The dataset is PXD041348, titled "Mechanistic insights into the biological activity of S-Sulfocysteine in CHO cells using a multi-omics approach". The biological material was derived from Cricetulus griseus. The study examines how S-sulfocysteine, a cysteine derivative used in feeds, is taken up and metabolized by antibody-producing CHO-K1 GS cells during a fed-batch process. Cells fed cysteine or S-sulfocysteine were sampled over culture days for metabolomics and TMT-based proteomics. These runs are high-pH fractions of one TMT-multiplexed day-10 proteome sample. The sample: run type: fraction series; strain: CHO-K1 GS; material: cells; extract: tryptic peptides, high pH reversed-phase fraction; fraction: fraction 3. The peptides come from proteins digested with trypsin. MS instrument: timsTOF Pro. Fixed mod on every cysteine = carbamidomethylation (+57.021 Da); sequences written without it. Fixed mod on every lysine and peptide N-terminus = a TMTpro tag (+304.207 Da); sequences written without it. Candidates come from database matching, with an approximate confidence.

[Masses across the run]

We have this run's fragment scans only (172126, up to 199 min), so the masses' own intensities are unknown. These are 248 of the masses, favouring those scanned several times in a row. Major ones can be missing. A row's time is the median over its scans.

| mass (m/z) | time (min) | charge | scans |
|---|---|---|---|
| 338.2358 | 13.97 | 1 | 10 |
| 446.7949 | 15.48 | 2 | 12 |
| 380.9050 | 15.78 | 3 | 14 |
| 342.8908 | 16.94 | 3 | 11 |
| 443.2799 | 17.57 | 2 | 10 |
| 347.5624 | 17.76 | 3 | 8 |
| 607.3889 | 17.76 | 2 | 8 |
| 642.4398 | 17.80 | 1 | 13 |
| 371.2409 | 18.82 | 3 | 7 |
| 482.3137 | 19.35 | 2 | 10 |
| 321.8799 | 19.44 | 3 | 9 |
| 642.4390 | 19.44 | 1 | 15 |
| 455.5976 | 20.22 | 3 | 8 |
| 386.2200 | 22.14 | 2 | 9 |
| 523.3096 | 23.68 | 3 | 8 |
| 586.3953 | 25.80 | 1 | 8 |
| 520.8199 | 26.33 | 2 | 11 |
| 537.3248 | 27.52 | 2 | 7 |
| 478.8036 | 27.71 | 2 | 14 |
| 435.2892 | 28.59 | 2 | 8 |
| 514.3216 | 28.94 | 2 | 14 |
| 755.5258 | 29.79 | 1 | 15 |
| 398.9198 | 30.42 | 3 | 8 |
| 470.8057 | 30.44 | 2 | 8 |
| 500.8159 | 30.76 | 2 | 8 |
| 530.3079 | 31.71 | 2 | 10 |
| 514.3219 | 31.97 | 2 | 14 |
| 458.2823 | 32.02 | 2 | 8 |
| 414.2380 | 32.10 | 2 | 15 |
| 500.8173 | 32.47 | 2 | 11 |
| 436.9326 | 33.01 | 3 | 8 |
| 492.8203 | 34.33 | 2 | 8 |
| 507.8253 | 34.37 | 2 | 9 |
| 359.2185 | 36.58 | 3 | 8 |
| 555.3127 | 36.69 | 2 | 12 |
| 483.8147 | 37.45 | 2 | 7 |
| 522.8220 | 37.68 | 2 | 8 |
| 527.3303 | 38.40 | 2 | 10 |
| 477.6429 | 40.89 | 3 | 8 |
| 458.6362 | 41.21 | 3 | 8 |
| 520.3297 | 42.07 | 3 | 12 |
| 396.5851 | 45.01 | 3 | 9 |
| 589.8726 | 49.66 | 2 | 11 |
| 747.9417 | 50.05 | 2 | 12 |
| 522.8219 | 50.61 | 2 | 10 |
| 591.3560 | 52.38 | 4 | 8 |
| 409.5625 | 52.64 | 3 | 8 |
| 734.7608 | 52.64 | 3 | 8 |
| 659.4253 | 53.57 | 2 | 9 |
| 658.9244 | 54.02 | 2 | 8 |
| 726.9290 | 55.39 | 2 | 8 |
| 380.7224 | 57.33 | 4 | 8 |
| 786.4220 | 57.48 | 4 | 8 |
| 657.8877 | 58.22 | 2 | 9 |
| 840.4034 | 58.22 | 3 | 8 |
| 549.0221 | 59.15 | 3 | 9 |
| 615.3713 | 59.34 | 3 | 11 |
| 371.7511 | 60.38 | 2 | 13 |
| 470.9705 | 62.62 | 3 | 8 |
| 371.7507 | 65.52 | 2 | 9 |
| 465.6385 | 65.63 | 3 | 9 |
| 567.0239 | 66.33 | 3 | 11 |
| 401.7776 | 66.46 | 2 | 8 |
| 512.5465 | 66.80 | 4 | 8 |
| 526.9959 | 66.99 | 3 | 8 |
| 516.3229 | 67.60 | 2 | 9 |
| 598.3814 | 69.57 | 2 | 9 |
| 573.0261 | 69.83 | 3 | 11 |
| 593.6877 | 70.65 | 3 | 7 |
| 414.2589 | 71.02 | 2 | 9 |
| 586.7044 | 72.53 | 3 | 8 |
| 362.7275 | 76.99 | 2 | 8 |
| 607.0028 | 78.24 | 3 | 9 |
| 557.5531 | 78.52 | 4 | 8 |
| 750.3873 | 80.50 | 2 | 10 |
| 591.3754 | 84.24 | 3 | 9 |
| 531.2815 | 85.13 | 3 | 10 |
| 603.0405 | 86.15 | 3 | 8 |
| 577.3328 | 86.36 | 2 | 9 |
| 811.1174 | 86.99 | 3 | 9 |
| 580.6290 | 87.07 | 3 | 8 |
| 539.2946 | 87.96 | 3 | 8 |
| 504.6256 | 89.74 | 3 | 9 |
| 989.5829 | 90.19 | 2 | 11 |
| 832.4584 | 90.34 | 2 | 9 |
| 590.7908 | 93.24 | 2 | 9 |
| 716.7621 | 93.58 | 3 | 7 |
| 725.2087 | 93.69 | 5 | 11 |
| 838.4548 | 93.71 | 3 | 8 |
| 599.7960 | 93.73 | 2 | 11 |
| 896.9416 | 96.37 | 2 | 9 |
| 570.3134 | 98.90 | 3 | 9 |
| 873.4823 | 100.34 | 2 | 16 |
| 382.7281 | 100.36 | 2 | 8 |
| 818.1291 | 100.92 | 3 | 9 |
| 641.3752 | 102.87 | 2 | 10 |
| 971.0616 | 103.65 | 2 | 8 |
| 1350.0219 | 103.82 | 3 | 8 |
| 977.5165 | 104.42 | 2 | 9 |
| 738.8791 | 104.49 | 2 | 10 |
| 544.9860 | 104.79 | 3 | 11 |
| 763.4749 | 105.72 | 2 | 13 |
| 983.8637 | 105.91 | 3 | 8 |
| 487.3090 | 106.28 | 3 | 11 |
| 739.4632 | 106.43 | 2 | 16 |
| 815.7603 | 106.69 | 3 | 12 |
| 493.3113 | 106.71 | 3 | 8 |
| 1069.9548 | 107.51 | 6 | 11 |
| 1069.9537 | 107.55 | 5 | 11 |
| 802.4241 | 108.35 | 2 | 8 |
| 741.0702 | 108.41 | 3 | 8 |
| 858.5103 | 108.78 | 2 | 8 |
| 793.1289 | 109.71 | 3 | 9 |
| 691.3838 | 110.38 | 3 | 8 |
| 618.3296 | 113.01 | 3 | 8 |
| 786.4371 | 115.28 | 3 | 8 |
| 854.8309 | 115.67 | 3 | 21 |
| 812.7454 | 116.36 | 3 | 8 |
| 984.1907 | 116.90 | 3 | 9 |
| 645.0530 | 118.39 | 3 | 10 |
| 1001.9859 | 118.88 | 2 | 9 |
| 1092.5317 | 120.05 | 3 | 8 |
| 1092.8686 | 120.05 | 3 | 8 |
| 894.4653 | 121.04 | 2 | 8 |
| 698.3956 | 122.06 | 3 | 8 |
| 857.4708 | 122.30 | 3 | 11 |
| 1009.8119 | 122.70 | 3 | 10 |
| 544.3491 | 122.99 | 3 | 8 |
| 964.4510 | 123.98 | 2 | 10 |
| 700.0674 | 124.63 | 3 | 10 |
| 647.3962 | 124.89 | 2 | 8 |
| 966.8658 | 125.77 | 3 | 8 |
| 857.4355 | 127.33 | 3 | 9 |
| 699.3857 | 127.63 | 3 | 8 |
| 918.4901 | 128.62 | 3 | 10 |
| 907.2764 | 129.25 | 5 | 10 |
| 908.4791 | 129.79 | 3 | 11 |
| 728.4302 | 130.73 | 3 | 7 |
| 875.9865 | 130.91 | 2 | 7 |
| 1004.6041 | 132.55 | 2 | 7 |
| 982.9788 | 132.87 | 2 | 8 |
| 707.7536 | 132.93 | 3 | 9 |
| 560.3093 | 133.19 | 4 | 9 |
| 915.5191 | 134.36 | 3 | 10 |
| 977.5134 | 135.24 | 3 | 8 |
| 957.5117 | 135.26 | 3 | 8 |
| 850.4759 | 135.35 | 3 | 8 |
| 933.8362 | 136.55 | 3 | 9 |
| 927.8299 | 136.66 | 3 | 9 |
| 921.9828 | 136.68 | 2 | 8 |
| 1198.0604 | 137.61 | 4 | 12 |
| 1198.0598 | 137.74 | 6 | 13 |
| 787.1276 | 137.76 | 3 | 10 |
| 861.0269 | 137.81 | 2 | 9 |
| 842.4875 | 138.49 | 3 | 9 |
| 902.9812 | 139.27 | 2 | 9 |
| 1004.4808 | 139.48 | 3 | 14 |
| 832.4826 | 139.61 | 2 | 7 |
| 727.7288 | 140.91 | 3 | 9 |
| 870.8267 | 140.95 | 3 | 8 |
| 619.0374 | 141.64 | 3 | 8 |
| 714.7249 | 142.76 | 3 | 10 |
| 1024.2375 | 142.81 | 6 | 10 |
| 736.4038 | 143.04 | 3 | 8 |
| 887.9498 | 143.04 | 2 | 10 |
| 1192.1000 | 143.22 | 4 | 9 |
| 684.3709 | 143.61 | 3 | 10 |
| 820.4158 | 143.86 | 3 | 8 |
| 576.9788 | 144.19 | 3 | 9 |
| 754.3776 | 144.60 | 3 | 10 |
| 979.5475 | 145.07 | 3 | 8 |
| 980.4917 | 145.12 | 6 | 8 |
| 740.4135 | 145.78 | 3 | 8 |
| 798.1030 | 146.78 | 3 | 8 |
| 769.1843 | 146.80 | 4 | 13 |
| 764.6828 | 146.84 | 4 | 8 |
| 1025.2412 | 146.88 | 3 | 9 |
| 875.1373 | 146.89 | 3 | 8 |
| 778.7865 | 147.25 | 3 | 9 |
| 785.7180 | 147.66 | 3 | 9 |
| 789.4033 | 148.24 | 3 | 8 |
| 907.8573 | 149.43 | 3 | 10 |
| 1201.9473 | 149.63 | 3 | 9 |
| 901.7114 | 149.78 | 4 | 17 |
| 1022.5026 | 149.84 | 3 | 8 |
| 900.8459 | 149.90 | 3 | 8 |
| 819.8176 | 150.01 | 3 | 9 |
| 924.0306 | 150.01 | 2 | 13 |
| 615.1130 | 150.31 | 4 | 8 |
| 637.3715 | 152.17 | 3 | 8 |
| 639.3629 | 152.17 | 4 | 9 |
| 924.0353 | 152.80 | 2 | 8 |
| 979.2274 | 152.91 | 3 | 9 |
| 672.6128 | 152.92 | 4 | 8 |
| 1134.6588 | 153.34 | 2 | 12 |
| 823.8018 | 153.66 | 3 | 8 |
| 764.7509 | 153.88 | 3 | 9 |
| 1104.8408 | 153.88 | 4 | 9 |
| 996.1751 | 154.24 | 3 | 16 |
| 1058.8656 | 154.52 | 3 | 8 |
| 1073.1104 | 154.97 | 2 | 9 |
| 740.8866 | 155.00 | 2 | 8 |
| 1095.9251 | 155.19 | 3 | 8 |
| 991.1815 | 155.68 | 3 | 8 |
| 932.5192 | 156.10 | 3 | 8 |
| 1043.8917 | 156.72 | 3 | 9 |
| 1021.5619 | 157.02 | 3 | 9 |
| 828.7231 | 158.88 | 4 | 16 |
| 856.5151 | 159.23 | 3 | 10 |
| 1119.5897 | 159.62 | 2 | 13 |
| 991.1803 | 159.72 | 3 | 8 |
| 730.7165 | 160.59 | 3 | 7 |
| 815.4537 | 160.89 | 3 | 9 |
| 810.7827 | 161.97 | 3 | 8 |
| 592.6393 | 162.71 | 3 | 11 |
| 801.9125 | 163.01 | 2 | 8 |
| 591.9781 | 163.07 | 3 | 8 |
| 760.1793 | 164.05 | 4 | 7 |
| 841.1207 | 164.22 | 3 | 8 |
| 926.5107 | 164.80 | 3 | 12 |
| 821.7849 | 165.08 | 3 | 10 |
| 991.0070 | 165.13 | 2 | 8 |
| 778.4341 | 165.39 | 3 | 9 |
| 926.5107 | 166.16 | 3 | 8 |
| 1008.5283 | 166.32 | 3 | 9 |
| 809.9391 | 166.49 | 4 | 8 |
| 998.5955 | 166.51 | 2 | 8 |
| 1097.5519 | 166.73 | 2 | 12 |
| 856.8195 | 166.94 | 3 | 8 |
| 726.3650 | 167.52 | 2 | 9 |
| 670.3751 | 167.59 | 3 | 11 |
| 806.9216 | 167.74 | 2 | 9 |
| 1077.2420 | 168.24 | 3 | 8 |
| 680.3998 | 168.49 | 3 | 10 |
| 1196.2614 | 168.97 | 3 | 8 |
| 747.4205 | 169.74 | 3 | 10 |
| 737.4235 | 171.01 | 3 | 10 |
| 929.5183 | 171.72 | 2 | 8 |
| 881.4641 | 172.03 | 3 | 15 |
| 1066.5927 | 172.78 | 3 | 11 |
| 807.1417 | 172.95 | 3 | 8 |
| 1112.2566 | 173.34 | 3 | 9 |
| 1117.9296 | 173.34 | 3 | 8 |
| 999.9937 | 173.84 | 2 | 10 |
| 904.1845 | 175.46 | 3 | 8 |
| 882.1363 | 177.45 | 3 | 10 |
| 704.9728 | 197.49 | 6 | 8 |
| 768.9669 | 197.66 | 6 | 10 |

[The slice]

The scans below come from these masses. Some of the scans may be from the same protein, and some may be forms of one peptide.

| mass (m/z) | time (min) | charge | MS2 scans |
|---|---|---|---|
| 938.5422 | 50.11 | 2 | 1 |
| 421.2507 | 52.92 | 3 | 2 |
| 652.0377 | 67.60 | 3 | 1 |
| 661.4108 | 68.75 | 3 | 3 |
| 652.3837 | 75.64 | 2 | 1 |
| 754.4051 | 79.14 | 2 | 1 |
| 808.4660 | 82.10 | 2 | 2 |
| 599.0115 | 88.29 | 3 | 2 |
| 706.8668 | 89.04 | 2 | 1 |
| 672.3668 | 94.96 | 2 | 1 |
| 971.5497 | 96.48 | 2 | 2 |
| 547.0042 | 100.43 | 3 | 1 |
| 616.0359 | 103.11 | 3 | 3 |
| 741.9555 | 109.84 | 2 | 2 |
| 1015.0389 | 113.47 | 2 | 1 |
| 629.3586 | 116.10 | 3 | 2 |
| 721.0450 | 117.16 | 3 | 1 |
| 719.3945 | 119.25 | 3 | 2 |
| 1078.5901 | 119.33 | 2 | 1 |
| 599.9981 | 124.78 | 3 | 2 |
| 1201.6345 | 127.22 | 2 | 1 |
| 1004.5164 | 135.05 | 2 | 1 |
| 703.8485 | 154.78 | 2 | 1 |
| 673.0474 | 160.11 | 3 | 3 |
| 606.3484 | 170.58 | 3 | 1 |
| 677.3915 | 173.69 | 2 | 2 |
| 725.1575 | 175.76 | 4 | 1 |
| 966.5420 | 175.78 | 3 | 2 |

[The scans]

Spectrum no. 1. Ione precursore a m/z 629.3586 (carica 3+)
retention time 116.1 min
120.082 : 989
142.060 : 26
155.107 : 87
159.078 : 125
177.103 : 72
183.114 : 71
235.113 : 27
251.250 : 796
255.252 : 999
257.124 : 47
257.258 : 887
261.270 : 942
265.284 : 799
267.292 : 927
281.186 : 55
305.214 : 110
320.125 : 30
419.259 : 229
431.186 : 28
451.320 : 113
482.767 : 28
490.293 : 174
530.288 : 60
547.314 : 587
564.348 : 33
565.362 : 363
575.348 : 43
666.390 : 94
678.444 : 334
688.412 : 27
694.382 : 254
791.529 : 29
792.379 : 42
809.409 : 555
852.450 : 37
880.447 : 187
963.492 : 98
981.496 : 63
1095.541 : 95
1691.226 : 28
Fragment matches:
451.32 y1 +K
565.36 y2 +N
678.44 y3 +L
791.53 y4 +I
419.26 b1 +N
490.29 b2 +A
547.31 b3 +G
694.38 b4 +F
809.41 b5 +D
880.45 b6 +A
981.50 b7 +T
1095.54 b8 +N
530.29 b3-NH3
792.38 b5-NH3
963.49 b7-H2O
666.39 a4
852.45 a6
320.13 internal GFD
120.08 immonium F
305.21 tag ion
Rank 1: NAGFDATNILNK (very high, 99%)

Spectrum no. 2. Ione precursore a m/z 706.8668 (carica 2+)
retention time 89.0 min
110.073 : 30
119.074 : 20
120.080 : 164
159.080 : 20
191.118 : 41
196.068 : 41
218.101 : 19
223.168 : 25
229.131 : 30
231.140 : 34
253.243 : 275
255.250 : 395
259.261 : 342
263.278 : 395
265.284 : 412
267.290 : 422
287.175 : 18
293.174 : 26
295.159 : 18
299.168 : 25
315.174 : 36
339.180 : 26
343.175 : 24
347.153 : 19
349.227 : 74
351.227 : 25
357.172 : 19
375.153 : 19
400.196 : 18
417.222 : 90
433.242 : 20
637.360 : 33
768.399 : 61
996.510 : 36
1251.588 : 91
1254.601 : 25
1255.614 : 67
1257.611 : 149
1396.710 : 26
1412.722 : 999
Fragment matches:
417.22 y3 +QNR
637.36 b3 +AFN
768.40 b4 +M
996.51 b6 +ID
400.20 y3-NH3
1412.72 precursor
120.08 immonium F
Rank 1: AFNMIDQNR (very low, 35%)

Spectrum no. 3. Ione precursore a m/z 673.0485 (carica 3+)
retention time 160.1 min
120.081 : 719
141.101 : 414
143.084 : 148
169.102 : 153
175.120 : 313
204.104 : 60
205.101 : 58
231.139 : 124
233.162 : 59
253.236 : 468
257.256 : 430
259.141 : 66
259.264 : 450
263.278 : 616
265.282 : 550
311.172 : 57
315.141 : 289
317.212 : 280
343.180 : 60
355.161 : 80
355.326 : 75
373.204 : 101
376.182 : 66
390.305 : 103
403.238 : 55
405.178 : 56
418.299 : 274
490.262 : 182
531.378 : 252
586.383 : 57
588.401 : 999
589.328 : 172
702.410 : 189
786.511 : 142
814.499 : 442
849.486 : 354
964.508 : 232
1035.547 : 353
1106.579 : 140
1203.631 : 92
Fragment matches:
175.12 y1 +R
403.24 y3 +VE
490.26 y4 +S
589.33 y5 +V
702.41 y6 +L
849.49 y7 +F
964.51 y8 +D
1035.55 y9 +A
1106.58 y10 +A
1203.63 y11 +P
418.30 b1 +L
531.38 b2 +L
588.40 b3 +G
814.50 b5 +PE
390.31 a1
355.16 internal PAAD
405.18 internal AADF
120.08 immonium F
Rank 1: LLGPEPAADFLVSVER (very high, 99%)

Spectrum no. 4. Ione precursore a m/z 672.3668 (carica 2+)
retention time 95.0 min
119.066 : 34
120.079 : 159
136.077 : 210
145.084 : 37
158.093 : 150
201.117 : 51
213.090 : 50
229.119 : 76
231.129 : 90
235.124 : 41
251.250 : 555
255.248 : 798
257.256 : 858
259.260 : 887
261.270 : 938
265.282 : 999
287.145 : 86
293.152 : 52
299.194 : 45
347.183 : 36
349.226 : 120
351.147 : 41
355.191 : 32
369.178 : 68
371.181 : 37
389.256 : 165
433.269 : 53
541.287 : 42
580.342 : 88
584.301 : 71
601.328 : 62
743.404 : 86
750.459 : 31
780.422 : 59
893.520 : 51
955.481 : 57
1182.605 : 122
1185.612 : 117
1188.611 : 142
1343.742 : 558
Fragment matches:
389.26 y3 +LTR
601.33 y5 +PD
433.27 b1 +Q
580.34 b2 +F
743.40 b3 +Y
955.48 b5 +PD
158.09 y1-NH3
584.30 y5-NH3
120.08 immonium F
136.08 immonium Y
Rank 1: QFYPDLTR (high, 90%)

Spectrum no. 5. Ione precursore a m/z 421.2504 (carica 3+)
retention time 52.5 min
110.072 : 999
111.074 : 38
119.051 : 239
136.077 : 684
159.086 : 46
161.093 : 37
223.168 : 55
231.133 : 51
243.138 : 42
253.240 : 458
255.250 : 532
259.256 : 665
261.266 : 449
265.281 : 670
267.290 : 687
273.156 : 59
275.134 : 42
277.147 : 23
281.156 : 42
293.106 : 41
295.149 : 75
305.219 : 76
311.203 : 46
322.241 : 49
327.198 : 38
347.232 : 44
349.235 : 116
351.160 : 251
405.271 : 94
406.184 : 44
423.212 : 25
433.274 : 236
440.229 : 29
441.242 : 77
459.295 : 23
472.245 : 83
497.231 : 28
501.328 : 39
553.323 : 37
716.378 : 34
Fragment matches:
440.23 y3 +QHR
553.32 y4 +L
716.38 y5 +Y
433.27 b1 +Q
295.15 y2-NH3
423.21 y3-NH3
405.27 a1
110.07 immonium H
136.08 immonium Y
111.07 immonium H 13C
Rank 1: QLYLQHR (high, 95%)

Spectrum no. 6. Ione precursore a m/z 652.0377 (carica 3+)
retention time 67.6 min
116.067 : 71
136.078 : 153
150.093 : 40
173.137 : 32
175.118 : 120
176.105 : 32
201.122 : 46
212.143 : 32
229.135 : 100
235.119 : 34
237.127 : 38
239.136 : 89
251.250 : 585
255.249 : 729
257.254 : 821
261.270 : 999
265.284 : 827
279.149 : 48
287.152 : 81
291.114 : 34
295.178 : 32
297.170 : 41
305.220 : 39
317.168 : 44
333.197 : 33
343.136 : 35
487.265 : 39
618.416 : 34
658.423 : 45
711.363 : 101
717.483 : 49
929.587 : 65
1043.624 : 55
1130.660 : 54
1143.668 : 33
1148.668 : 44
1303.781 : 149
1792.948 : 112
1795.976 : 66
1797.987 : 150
Fragment matches:
175.12 y1 +R
929.59 y5
1043.62 y6 +N
1130.66 y7 +S
711.36 b3 +QYD
136.08 immonium Y
Rank 1: QYDISNPQKPR (high, 90%)

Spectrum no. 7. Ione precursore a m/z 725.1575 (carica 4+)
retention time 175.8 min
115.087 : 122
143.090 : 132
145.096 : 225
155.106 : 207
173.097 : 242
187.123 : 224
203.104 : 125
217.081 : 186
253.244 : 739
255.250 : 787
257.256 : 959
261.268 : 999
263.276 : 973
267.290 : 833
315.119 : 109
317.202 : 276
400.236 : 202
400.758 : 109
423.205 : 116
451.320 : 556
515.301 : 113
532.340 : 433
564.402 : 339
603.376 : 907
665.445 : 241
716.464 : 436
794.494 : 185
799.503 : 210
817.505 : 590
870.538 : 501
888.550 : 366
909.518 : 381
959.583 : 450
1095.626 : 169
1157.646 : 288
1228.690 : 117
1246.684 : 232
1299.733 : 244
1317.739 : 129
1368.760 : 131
Fragment matches:
451.32 y1 +K
564.40 y2 +I
665.45 y3 +T
794.49 y4 +E
909.52 y5 +D
1095.63 y7 +SV
532.34 b2 +IN
603.38 b3 +A
716.46 b4 +L
817.51 b5 +T
888.55 b6 +A
959.58 b7 +A
1246.68 b10 +SEA
1317.74 b11 +A
799.50 b5-H2O
870.54 b6-H2O
1157.65 b9-H2O
1228.69 b10-H2O
1299.73 b11-H2O
217.08 internal SE
Rank 1: INALTAASEAACLIVSVDETIK (very high, 99%)

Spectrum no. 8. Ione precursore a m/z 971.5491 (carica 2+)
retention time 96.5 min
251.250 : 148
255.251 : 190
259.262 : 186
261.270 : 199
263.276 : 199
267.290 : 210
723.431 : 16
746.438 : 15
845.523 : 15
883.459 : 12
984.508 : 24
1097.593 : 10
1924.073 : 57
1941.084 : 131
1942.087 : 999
Fragment matches:
723.43 y4
883.46 y5 +C
984.51 y6 +T
1097.59 y7 +I
746.44 b4
1942.09 precursor
Rank 1: QVDVVITCTGNK (high, 90%)

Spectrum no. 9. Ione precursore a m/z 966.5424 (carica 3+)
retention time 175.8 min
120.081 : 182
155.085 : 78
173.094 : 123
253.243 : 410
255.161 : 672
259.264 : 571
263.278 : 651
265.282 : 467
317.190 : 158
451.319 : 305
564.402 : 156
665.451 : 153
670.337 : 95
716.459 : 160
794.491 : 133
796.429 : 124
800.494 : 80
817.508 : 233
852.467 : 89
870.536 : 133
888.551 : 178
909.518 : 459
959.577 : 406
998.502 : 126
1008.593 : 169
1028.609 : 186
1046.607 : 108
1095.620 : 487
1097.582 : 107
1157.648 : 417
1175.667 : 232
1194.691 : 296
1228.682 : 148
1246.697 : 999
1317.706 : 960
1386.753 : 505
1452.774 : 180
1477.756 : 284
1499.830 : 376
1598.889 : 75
The same neutral mass as scan 7, in a different charge state and at about the same time. Recurring here: scan 7's b7, b10, y1, y2, y3, y4, y5 and y7.
Fragment matches:
451.32 y1 +K
564.40 y2 +I
665.45 y3 +T
794.49 y4 +E
909.52 y5 +D
1008.59 y6 +V
1095.62 y7 +S
1194.69 y8 +V
716.46 b4
817.51 b5 +T
888.55 b6 +A
959.58 b7 +A
1046.61 b8 +S
1175.67 b9 +E
1246.70 b10 +A
1477.76 b12 +AC
800.49 b5-NH3
870.54 b6-H2O
1028.61 b8-H2O
1157.65 b9-H2O
1228.68 b10-H2O
Rank 1: INALTAASEAACLIVSVDETIK (very high, 99%)

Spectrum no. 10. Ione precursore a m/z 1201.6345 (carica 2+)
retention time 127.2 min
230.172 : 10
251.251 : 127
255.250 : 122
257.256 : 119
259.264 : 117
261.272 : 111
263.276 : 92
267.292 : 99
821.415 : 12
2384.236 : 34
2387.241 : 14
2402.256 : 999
Fragment matches:
821.42 b4
2402.26 precursor
Rank 1: QLCDNAGFDATNILNK (low, 60%)

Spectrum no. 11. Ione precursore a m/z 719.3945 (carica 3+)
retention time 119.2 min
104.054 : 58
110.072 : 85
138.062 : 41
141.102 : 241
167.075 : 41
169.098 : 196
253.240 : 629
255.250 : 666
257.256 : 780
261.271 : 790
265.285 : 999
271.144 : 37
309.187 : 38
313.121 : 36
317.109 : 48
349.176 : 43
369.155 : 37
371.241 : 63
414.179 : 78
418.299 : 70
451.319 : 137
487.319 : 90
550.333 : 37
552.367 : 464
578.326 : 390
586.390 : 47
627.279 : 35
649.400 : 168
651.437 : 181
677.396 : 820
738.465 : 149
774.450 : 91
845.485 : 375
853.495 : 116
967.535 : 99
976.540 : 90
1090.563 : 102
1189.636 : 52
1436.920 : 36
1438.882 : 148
Fragment matches:
451.32 y1 +K
552.37 y2 +T
651.44 y3 +V
738.47 y4 +S
853.50 y5 +D
967.54 y6 +N
418.30 b1 +L
578.33 b2 +C
677.40 b3 +V
774.45 b4 +P
845.49 b5 +A
1090.56 b7 +MN
1189.64 b8 +V
550.33 a2
649.40 a3
317.11 internal NDS
414.18 internal PAMN
104.05 immonium M
Rank 1: LCVPAMNVNDSVTK (very high, 99%)

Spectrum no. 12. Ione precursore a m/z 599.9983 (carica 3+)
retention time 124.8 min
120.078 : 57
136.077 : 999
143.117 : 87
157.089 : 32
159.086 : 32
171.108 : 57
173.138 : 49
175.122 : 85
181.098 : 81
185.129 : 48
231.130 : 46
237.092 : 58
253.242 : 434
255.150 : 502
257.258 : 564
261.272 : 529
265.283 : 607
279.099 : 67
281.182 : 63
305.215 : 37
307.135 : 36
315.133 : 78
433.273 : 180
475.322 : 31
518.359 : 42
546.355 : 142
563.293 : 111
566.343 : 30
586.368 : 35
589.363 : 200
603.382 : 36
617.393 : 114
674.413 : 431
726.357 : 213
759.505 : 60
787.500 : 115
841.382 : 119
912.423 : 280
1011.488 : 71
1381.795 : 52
Fragment matches:
563.29 y4
726.36 y5 +Y
841.38 y6 +D
912.42 y7 +A
1011.49 y8 +V
433.27 b1 +Q
546.36 b2 +L
617.39 b3 +A
674.41 b4 +G
787.50 b5 +L
518.36 a2
759.51 a5
185.13 internal LA
279.10 internal DY
136.08 immonium Y
305.22 tag ion
Rank 1: QLAGLVADYYQPR (very high, 99%)

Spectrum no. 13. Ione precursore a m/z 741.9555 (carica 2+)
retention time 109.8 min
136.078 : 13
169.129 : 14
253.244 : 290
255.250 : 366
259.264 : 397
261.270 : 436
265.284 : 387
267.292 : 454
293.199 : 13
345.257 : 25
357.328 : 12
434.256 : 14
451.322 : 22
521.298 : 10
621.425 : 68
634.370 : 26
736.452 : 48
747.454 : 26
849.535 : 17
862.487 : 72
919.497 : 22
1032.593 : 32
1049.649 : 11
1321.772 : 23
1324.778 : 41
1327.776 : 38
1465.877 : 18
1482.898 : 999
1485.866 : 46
Fragment matches:
451.32 y1 +K
621.43 y3 +GL
736.45 y4 +D
849.54 y5 +L
1049.65 y7 +SI
434.26 b1 +E
521.30 b2 +S
634.37 b3 +I
747.45 b4 +L
862.49 b5 +D
919.50 b6 +G
1032.59 b7 +L
1482.90 precursor
Rank 1: ESILDGLK (low, 60%); else ESLIDGIK (very low, 30%)
These differ only by I and L, which have the same mass.

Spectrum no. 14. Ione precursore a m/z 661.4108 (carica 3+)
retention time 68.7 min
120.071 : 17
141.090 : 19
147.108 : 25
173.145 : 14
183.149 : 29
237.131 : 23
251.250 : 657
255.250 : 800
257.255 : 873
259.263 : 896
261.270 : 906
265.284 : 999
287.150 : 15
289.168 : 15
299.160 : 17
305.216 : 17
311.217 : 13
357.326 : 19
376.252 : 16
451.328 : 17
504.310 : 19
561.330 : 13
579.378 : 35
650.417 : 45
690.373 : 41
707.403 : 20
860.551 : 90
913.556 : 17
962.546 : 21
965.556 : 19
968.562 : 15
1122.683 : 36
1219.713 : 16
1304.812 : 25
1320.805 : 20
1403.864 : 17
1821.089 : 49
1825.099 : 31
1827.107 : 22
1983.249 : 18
Fragment matches:
579.38 y3 +GAK
650.42 y4 +A
860.55 y6 +PL
376.25 b1 +A
504.31 b2 +Q
561.33 b3 +G
690.37 b4 +E
1122.68 b5 +K
1219.71 b6 +P
1403.86 b8 +LA
305.22 tag ion
Rank 1: AQGEKPLAGAK (high, 90%)

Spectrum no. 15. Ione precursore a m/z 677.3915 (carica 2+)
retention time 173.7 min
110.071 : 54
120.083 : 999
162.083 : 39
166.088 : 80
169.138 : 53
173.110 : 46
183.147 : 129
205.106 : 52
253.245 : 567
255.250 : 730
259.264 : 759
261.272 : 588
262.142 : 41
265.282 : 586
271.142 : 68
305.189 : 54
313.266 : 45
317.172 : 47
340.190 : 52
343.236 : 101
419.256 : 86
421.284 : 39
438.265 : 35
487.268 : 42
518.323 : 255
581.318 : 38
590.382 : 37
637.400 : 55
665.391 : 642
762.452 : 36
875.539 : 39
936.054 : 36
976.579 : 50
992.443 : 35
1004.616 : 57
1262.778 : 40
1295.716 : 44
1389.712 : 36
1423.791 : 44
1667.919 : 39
Fragment matches:
166.09 y1 +F
419.26 b1 +N
518.32 b2 +V
665.39 b3 +F
762.45 b4 +P
875.54 b5 +L
637.40 a3
340.19 internal PLE
120.08 immonium F
Rank 1: NVFPLELAF (very high, 98%)

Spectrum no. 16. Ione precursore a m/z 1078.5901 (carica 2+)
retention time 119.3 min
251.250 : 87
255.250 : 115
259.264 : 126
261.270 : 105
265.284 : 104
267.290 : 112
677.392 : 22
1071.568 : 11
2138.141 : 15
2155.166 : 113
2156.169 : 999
Fragment matches:
677.39 b3 +LCV
2156.17 precursor
Rank 1: LCVPAMNVNDSVTK (low, 60%)

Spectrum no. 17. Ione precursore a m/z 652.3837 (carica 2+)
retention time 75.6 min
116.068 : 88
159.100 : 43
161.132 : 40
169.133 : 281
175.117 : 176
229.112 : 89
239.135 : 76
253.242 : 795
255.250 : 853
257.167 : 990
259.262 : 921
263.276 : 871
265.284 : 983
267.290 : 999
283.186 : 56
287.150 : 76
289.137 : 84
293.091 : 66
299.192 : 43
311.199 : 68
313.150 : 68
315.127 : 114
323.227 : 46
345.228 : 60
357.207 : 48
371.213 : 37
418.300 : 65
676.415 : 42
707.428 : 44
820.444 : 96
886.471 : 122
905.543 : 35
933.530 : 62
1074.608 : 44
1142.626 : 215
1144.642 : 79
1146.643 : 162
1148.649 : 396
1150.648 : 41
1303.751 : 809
Fragment matches:
175.12 y1 +R
886.47 y10
418.30 b1 +L
820.44 b7
933.53 b8 +I
Rank 1: LSGGGSGIPVR (high, 90%)

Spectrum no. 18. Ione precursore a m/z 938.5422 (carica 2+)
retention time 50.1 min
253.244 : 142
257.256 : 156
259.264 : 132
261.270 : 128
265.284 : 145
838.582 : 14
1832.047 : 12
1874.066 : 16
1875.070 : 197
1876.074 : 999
Fragment matches:
1876.07 precursor
Rank 1: KTPCGEGSK (low, 60%)

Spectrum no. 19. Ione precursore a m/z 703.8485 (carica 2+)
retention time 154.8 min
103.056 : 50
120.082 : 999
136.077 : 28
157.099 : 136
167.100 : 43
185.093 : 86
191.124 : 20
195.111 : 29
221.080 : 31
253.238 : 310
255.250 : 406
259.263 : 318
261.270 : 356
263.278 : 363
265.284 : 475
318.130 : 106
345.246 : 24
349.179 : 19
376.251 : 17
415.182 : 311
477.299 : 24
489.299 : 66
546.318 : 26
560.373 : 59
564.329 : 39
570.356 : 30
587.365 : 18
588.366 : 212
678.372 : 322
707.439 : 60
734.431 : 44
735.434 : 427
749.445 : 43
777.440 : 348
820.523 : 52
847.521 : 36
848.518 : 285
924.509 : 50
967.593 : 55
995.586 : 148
Fragment matches:
376.25 b1 +A
477.30 b2 +T
564.33 b3 +S
678.37 b4 +N
777.44 b5 +V
924.51 b6 +F
546.32 b3-H2O
749.45 a5
120.08 immonium F
Rank 1: ATSNVFAMFD (very high, 99%)

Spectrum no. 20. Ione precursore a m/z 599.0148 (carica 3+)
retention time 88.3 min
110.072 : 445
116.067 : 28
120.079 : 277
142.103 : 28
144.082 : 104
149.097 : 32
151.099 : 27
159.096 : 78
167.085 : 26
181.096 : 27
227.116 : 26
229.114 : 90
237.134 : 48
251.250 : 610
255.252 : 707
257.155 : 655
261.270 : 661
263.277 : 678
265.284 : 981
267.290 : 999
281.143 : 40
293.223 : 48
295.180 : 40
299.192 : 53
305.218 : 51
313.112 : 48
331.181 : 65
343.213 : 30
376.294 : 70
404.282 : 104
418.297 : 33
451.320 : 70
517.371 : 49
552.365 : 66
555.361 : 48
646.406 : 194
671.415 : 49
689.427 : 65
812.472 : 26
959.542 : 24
Fragment matches:
451.32 y1 +K
552.37 y2 +T
689.43 y3 +H
404.28 b1 +V
517.37 b2 +I
646.41 b3 +E
959.54 b6 +PSE
671.42 y3-H2O
812.47 b5-H2O
376.29 a1
110.07 immonium H
120.08 immonium F
Rank 1: VIEPSEFHTK (very high, 99%)

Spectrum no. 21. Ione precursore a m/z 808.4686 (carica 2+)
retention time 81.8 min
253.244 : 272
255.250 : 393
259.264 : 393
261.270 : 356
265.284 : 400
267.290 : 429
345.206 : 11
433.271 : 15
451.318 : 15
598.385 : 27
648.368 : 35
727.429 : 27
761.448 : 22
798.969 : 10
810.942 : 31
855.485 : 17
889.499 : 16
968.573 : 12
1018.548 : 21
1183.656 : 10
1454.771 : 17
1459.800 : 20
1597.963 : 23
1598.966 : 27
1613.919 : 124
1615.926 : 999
Fragment matches:
451.32 y1 +K
598.39 y2 +F
727.43 y3 +E
855.49 y4 +Q
968.57 y5 +I
1183.66 y7 +SQ
433.27 b1 +Q
648.37 b3 +SQ
761.45 b4 +I
889.50 b5 +Q
1018.55 b6 +E
1615.93 precursor
Rank 1: QSQIQEFK (high, 90%)

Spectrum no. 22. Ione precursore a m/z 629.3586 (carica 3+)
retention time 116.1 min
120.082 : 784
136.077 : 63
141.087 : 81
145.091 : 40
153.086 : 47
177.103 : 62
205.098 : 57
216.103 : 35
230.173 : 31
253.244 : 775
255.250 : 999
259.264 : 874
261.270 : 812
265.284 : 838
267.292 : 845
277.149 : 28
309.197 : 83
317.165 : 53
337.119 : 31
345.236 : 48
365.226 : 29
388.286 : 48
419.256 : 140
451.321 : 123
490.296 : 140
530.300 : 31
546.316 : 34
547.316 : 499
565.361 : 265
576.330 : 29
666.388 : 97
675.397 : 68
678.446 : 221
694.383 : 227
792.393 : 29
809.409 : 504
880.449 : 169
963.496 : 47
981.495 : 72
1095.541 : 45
Same precursor as scan 1 and at about the same time. Shared peaks include scan 1's b4, b5, b6, b7, b8, y1, y2 and y3.
Fragment matches:
451.32 y1 +K
565.36 y2 +N
678.45 y3 +L
419.26 b1 +N
490.30 b2 +A
547.32 b3 +G
694.38 b4 +F
809.41 b5 +D
880.45 b6 +A
981.50 b7 +T
1095.54 b8 +N
792.39 b5-NH3
963.50 b7-H2O
666.39 a4
120.08 immonium F
Rank 1: NAGFDATNILNK (very high, 99%)

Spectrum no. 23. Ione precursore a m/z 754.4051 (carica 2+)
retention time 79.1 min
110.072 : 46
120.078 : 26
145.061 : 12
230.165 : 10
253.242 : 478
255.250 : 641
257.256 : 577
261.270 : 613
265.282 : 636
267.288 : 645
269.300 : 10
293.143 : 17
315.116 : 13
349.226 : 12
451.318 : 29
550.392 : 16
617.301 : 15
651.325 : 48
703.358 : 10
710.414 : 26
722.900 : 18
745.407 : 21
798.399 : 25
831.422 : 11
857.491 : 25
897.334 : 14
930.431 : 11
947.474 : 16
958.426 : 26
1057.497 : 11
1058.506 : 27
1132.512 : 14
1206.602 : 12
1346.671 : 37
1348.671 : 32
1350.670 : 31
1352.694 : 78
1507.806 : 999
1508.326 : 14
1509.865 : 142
Fragment matches:
451.32 y1 +K
550.39 y2 +V
710.41 y3 +C
857.49 y4 +F
651.33 b4
798.40 b5 +F
958.43 b6 +C
1057.50 b7 +V
930.43 a6
745.41 precursor-H2O++
1507.81 precursor
120.08 immonium F
Rank 1: GSSDFCVK (high, 90%)

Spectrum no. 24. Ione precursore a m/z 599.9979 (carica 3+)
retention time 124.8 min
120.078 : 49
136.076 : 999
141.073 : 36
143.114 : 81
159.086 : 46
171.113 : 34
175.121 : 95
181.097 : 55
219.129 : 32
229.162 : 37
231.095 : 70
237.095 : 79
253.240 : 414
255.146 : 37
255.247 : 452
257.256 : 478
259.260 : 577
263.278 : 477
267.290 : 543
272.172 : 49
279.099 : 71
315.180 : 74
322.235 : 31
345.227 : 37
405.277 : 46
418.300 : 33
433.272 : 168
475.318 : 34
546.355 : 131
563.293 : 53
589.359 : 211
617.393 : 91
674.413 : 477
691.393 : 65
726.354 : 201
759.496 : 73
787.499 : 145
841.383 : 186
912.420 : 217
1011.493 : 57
The same precursor as scan 12 and at about the same time. Shared peaks include scan 12's b3, b4, b5, y4, y5, y6, y7 and y8.
Fragment matches:
175.12 y1 +R
272.17 y2 +P
563.29 y4 +YQ
726.35 y5 +Y
841.38 y6 +D
912.42 y7 +A
1011.49 y8 +V
433.27 b1 +Q
546.36 b2 +L
617.39 b3 +A
674.41 b4 +G
787.50 b5 +L
255.15 y2-NH3
405.28 a1
171.11 internal GL
279.10 internal DY
136.08 immonium Y
Rank 1: QLAGLVADYYQPR (very high, 99%)

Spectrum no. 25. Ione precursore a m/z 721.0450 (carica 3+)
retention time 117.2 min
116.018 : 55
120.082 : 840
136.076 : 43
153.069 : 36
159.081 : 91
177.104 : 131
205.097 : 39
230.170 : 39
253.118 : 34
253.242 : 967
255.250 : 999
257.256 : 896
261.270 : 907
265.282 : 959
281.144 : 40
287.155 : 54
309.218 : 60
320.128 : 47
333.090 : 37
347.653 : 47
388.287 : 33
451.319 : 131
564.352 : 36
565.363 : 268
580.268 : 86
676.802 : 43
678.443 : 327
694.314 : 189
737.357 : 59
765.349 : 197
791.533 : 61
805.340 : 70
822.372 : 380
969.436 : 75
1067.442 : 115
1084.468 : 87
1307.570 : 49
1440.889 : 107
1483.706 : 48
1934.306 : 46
Against scan 1, the neutral mass is about 275.06 Da heavier. The peaks in common include that scan's y1, y2, y3 and y4. Moved by the same mass: scan 1's b1 to 694.31 (b3 here), b2 to 765.35 (b4 here), b3 to 822.37 (b5 here), b4 to 969.44 (b6 here), b5 to 1084.47 (b7 here).
Fragment matches:
451.32 y1 +K
565.36 y2 +N
678.44 y3 +L
791.53 y4 +I
580.27 b2 +CD
694.31 b3 +N
765.35 b4 +A
822.37 b5 +G
969.44 b6 +F
1084.47 b7 +D
805.34 b5-NH3
1067.44 b7-NH3
737.36 a4
120.08 immonium F
Rank 1: CDNAGFDATNILNK (very high, 99%)

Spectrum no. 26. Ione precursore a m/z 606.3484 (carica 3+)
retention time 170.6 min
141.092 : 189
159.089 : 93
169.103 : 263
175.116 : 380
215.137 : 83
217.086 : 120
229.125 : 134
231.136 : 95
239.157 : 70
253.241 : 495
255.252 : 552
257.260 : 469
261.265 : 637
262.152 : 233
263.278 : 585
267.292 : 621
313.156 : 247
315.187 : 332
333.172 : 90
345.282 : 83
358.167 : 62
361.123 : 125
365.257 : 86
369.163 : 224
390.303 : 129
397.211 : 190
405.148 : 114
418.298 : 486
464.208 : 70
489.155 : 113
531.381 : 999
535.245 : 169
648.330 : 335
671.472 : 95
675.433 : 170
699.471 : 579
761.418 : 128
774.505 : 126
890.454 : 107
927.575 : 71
Fragment matches:
175.12 y1 +R
262.15 y2 +S
464.21 y4 +SD
535.25 y5 +A
648.33 y6 +L
761.42 y7 +L
890.45 y8 +E
418.30 b1 +L
531.38 b2 +L
699.47 b4 +PA
927.58 b6 +LD
390.30 a1
671.47 a4
Rank 1: LLPALDELLASDSR (very high, 99%)

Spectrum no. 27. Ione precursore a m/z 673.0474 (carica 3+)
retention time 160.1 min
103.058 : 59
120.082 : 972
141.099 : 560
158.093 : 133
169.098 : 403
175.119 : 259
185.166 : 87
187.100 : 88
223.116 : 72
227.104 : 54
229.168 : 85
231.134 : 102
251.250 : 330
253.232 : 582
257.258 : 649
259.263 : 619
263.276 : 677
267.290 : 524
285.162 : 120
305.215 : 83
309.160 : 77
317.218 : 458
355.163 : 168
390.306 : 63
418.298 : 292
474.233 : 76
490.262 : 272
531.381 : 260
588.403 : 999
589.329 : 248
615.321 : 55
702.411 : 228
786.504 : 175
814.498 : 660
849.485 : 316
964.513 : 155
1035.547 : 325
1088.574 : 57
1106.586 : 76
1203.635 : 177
Same precursor as scan 3 and at about the same time. The peaks in common include that scan's y4, y5, y6, y7, y8, y9, y10 and y11.
Fragment matches:
175.12 y1 +R
490.26 y4 +SVE
589.33 y5 +V
702.41 y6 +L
849.49 y7 +F
964.51 y8 +D
1035.55 y9 +A
1106.59 y10 +A
1203.64 y11 +P
418.30 b1 +L
531.38 b2 +L
588.40 b3 +G
814.50 b5 +PE
158.09 y1-NH3
1088.57 y10-H2O
390.31 a1
786.50 a5
169.10 internal PA
227.10 internal PE
355.16 internal PAAD
120.08 immonium F
305.22 tag ion
Rank 1: LLGPEPAADFLVSVER (very high, 99%)

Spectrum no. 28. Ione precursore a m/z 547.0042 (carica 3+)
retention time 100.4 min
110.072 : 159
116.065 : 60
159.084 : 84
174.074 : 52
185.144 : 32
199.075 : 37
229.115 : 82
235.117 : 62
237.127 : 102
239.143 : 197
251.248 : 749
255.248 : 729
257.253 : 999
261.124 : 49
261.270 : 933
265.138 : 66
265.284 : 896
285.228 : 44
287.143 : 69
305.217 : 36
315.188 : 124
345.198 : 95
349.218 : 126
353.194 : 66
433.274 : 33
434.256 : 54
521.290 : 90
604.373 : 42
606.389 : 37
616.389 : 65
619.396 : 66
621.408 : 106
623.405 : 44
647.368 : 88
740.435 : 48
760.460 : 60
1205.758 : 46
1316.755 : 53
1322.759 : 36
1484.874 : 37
Fragment matches:
1205.76 y8
434.26 b1 +E
521.29 b2 +S
606.39 a3
305.22 tag ion
Rank 1: ESILDGLKR (very low, 30%); else ESLIDGIKR (very low, 15%)
These differ only by I and L, which have the same mass.

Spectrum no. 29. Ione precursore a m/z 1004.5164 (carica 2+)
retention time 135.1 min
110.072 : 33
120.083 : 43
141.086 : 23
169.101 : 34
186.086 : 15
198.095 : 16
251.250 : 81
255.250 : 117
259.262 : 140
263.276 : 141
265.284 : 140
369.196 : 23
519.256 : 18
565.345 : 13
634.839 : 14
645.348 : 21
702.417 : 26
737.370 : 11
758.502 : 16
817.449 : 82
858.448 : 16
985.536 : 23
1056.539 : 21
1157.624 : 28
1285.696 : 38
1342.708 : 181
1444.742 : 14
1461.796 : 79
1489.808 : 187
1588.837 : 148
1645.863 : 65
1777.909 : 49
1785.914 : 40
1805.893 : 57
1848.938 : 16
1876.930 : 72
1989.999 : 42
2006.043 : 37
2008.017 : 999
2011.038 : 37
Fragment matches:
519.26 y5
702.42 b3 +FLH
817.45 b4 +D
985.54 b6 +PA
1157.62 b8 +AT
1285.70 b9 +Q
1342.71 b10 +G
1588.84 b12 +FV
1645.86 b13 +G
1805.89 b14 +C
1876.93 b15 +A
634.84 b9-NH3++
1848.94 a15
2008.02 precursor
110.07 immonium H
120.08 immonium F
Rank 1: FLHDPAATQGFVGCAL (very high, 99%)

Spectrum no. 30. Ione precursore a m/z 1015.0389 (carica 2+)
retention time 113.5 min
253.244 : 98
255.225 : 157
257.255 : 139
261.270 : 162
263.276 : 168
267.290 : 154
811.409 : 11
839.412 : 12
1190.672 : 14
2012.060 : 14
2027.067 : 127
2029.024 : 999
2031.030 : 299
Fragment matches:
1190.67 y8
839.41 b5
811.41 a5
Rank 1: CGPGYPTPLEAMK (low, 60%)

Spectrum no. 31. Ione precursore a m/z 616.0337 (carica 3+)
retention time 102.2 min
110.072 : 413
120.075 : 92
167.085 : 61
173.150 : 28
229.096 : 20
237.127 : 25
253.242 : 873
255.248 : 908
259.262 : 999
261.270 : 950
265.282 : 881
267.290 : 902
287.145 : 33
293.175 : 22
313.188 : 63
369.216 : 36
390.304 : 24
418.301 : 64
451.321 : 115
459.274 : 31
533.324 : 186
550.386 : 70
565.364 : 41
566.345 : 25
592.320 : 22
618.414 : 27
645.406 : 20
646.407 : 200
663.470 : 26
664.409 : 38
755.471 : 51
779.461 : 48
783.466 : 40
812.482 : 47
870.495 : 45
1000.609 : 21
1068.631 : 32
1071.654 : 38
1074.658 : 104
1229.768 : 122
Fragment matches:
451.32 y1 +K
550.39 y2 +V
663.47 y3 +I
418.30 b1 +I
533.32 b2 +D
646.41 b3 +L
783.47 b4 +H
870.50 b5 +S
592.32 b8++ +PSE
390.30 a1
618.41 a3
755.47 a4
110.07 immonium H
Rank 1: IDLHSPSEIVK (high, 95%)

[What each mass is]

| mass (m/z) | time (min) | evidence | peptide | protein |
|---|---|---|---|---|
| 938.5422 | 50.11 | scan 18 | KTPCGEGSK (uncertain) | Small ribosomal subunit protein uS10 (G3I2D3), if the peptide is right |
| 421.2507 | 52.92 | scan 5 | QLYLQHR | Naglu |
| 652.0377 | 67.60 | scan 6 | QYDISNPQKPR | Methanethiol oxidase (A0A2Z6L8N0) |
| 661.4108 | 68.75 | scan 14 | AQGEKPLAGAK | Adenosylhomocysteinase (G3IHR8) |
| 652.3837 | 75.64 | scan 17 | LSGGGSGIPVR | Naglu |
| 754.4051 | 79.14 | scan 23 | GSSDFCVK | Adenosylhomocysteinase (G3IHR8) (or a close relative) |
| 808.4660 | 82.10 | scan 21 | QSQIQEFK | Myl9 |
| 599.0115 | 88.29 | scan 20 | VIEPSEFHTK | Methanethiol oxidase (A0A2Z6L8N0) |
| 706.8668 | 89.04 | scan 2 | AFNMIDQNR (only a guess) | Myl9, if the peptide is right |
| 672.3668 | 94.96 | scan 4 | QFYPDLTR | Methanethiol oxidase (A0A2Z6L8N0) |
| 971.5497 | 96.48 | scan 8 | QVDVVITCTGNK | Adenosylhomocysteinase (G3IHR8) |
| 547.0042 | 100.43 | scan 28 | ESILDGLKR (only a guess) | Adenosylhomocysteinase (G3IHR8), if the peptide is right |
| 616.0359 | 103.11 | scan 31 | IDLHSPSEIVK | Small ribosomal subunit protein uS10 (G3I2D3) |
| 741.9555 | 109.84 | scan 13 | ESILDGLK (I or L uncertain) | Adenosylhomocysteinase (G3IHR8) |
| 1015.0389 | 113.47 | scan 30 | CGPGYPTPLEAMK (uncertain) | Methanethiol oxidase (A0A2Z6L8N0), if the peptide is right |
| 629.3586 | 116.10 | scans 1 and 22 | NAGFDATNILNK | Cct7 |
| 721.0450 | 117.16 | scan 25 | CDNAGFDATNILNK | Cct7 |
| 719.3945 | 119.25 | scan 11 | LCVPAMNVNDSVTK | Adenosylhomocysteinase (G3IHR8) |
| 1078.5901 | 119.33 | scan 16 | LCVPAMNVNDSVTK (uncertain) | Adenosylhomocysteinase (G3IHR8), if the peptide is right |
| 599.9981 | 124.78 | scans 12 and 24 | QLAGLVADYYQPR | Naglu |
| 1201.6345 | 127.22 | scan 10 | QLCDNAGFDATNILNK (uncertain) | Cct7, if the peptide is right |
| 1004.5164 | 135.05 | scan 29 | FLHDPAATQGFVGCAL | Methanethiol oxidase (A0A2Z6L8N0) |
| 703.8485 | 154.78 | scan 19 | ATSNVFAMFD | Myl9 |
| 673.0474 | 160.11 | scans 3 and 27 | LLGPEPAADFLVSVER | Naglu |
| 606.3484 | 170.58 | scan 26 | LLPALDELLASDSR | Naglu |
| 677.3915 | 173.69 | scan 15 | NVFPLELAF | Naglu |
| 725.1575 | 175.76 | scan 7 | INALTAASEAACLIVSVDETIK | Cct7 |
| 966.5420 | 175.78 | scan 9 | INALTAASEAACLIVSVDETIK | Cct7 |

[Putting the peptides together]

- Scans 1, 7, 9, 22 and 25: 3 peptides of T-complex protein 1 subunit eta (Cct7, A0A8C2LPX1). These scans cover residues 450-463 and 500-521 of its 543 residues. Scan 10 may belong here too.
- Scans 3, 5, 12, 15, 17, 24, 26 and 27: 6 peptides of Alpha-N-acetylglucosaminidase (Naglu, G3HLX3). These scans cover residues 37-52, 65-75, 221-227, 601-614, 661-673 and 699-707 of its 740 residues.
- Scans 4, 6, 20 and 29: 4 peptides of Methanethiol oxidase (H671_1g1427, A0A2Z6L8N0). These scans cover residues 225-234, 359-374, 438-448 and 516-523 of its 576 residues. Scan 30 may belong here too.
- Scans 8, 11, 13, 14 and 23: 5 peptides of Adenosylhomocysteinase (I79_023374, G3IHR8). These scans cover residues 217-224, 253-263, 387-400, 411-418 and 482-493 of its 646 residues. 1 of the peptides could also come from a close relative. Scans 16 and 28 may belong here too.
- Scans 19 and 21: 2 peptides of Myosin regulatory light polypeptide 9 (Myl9, G3GXV8). These scans cover residues 18-35 of its 172 residues. Scan 2 may belong here too.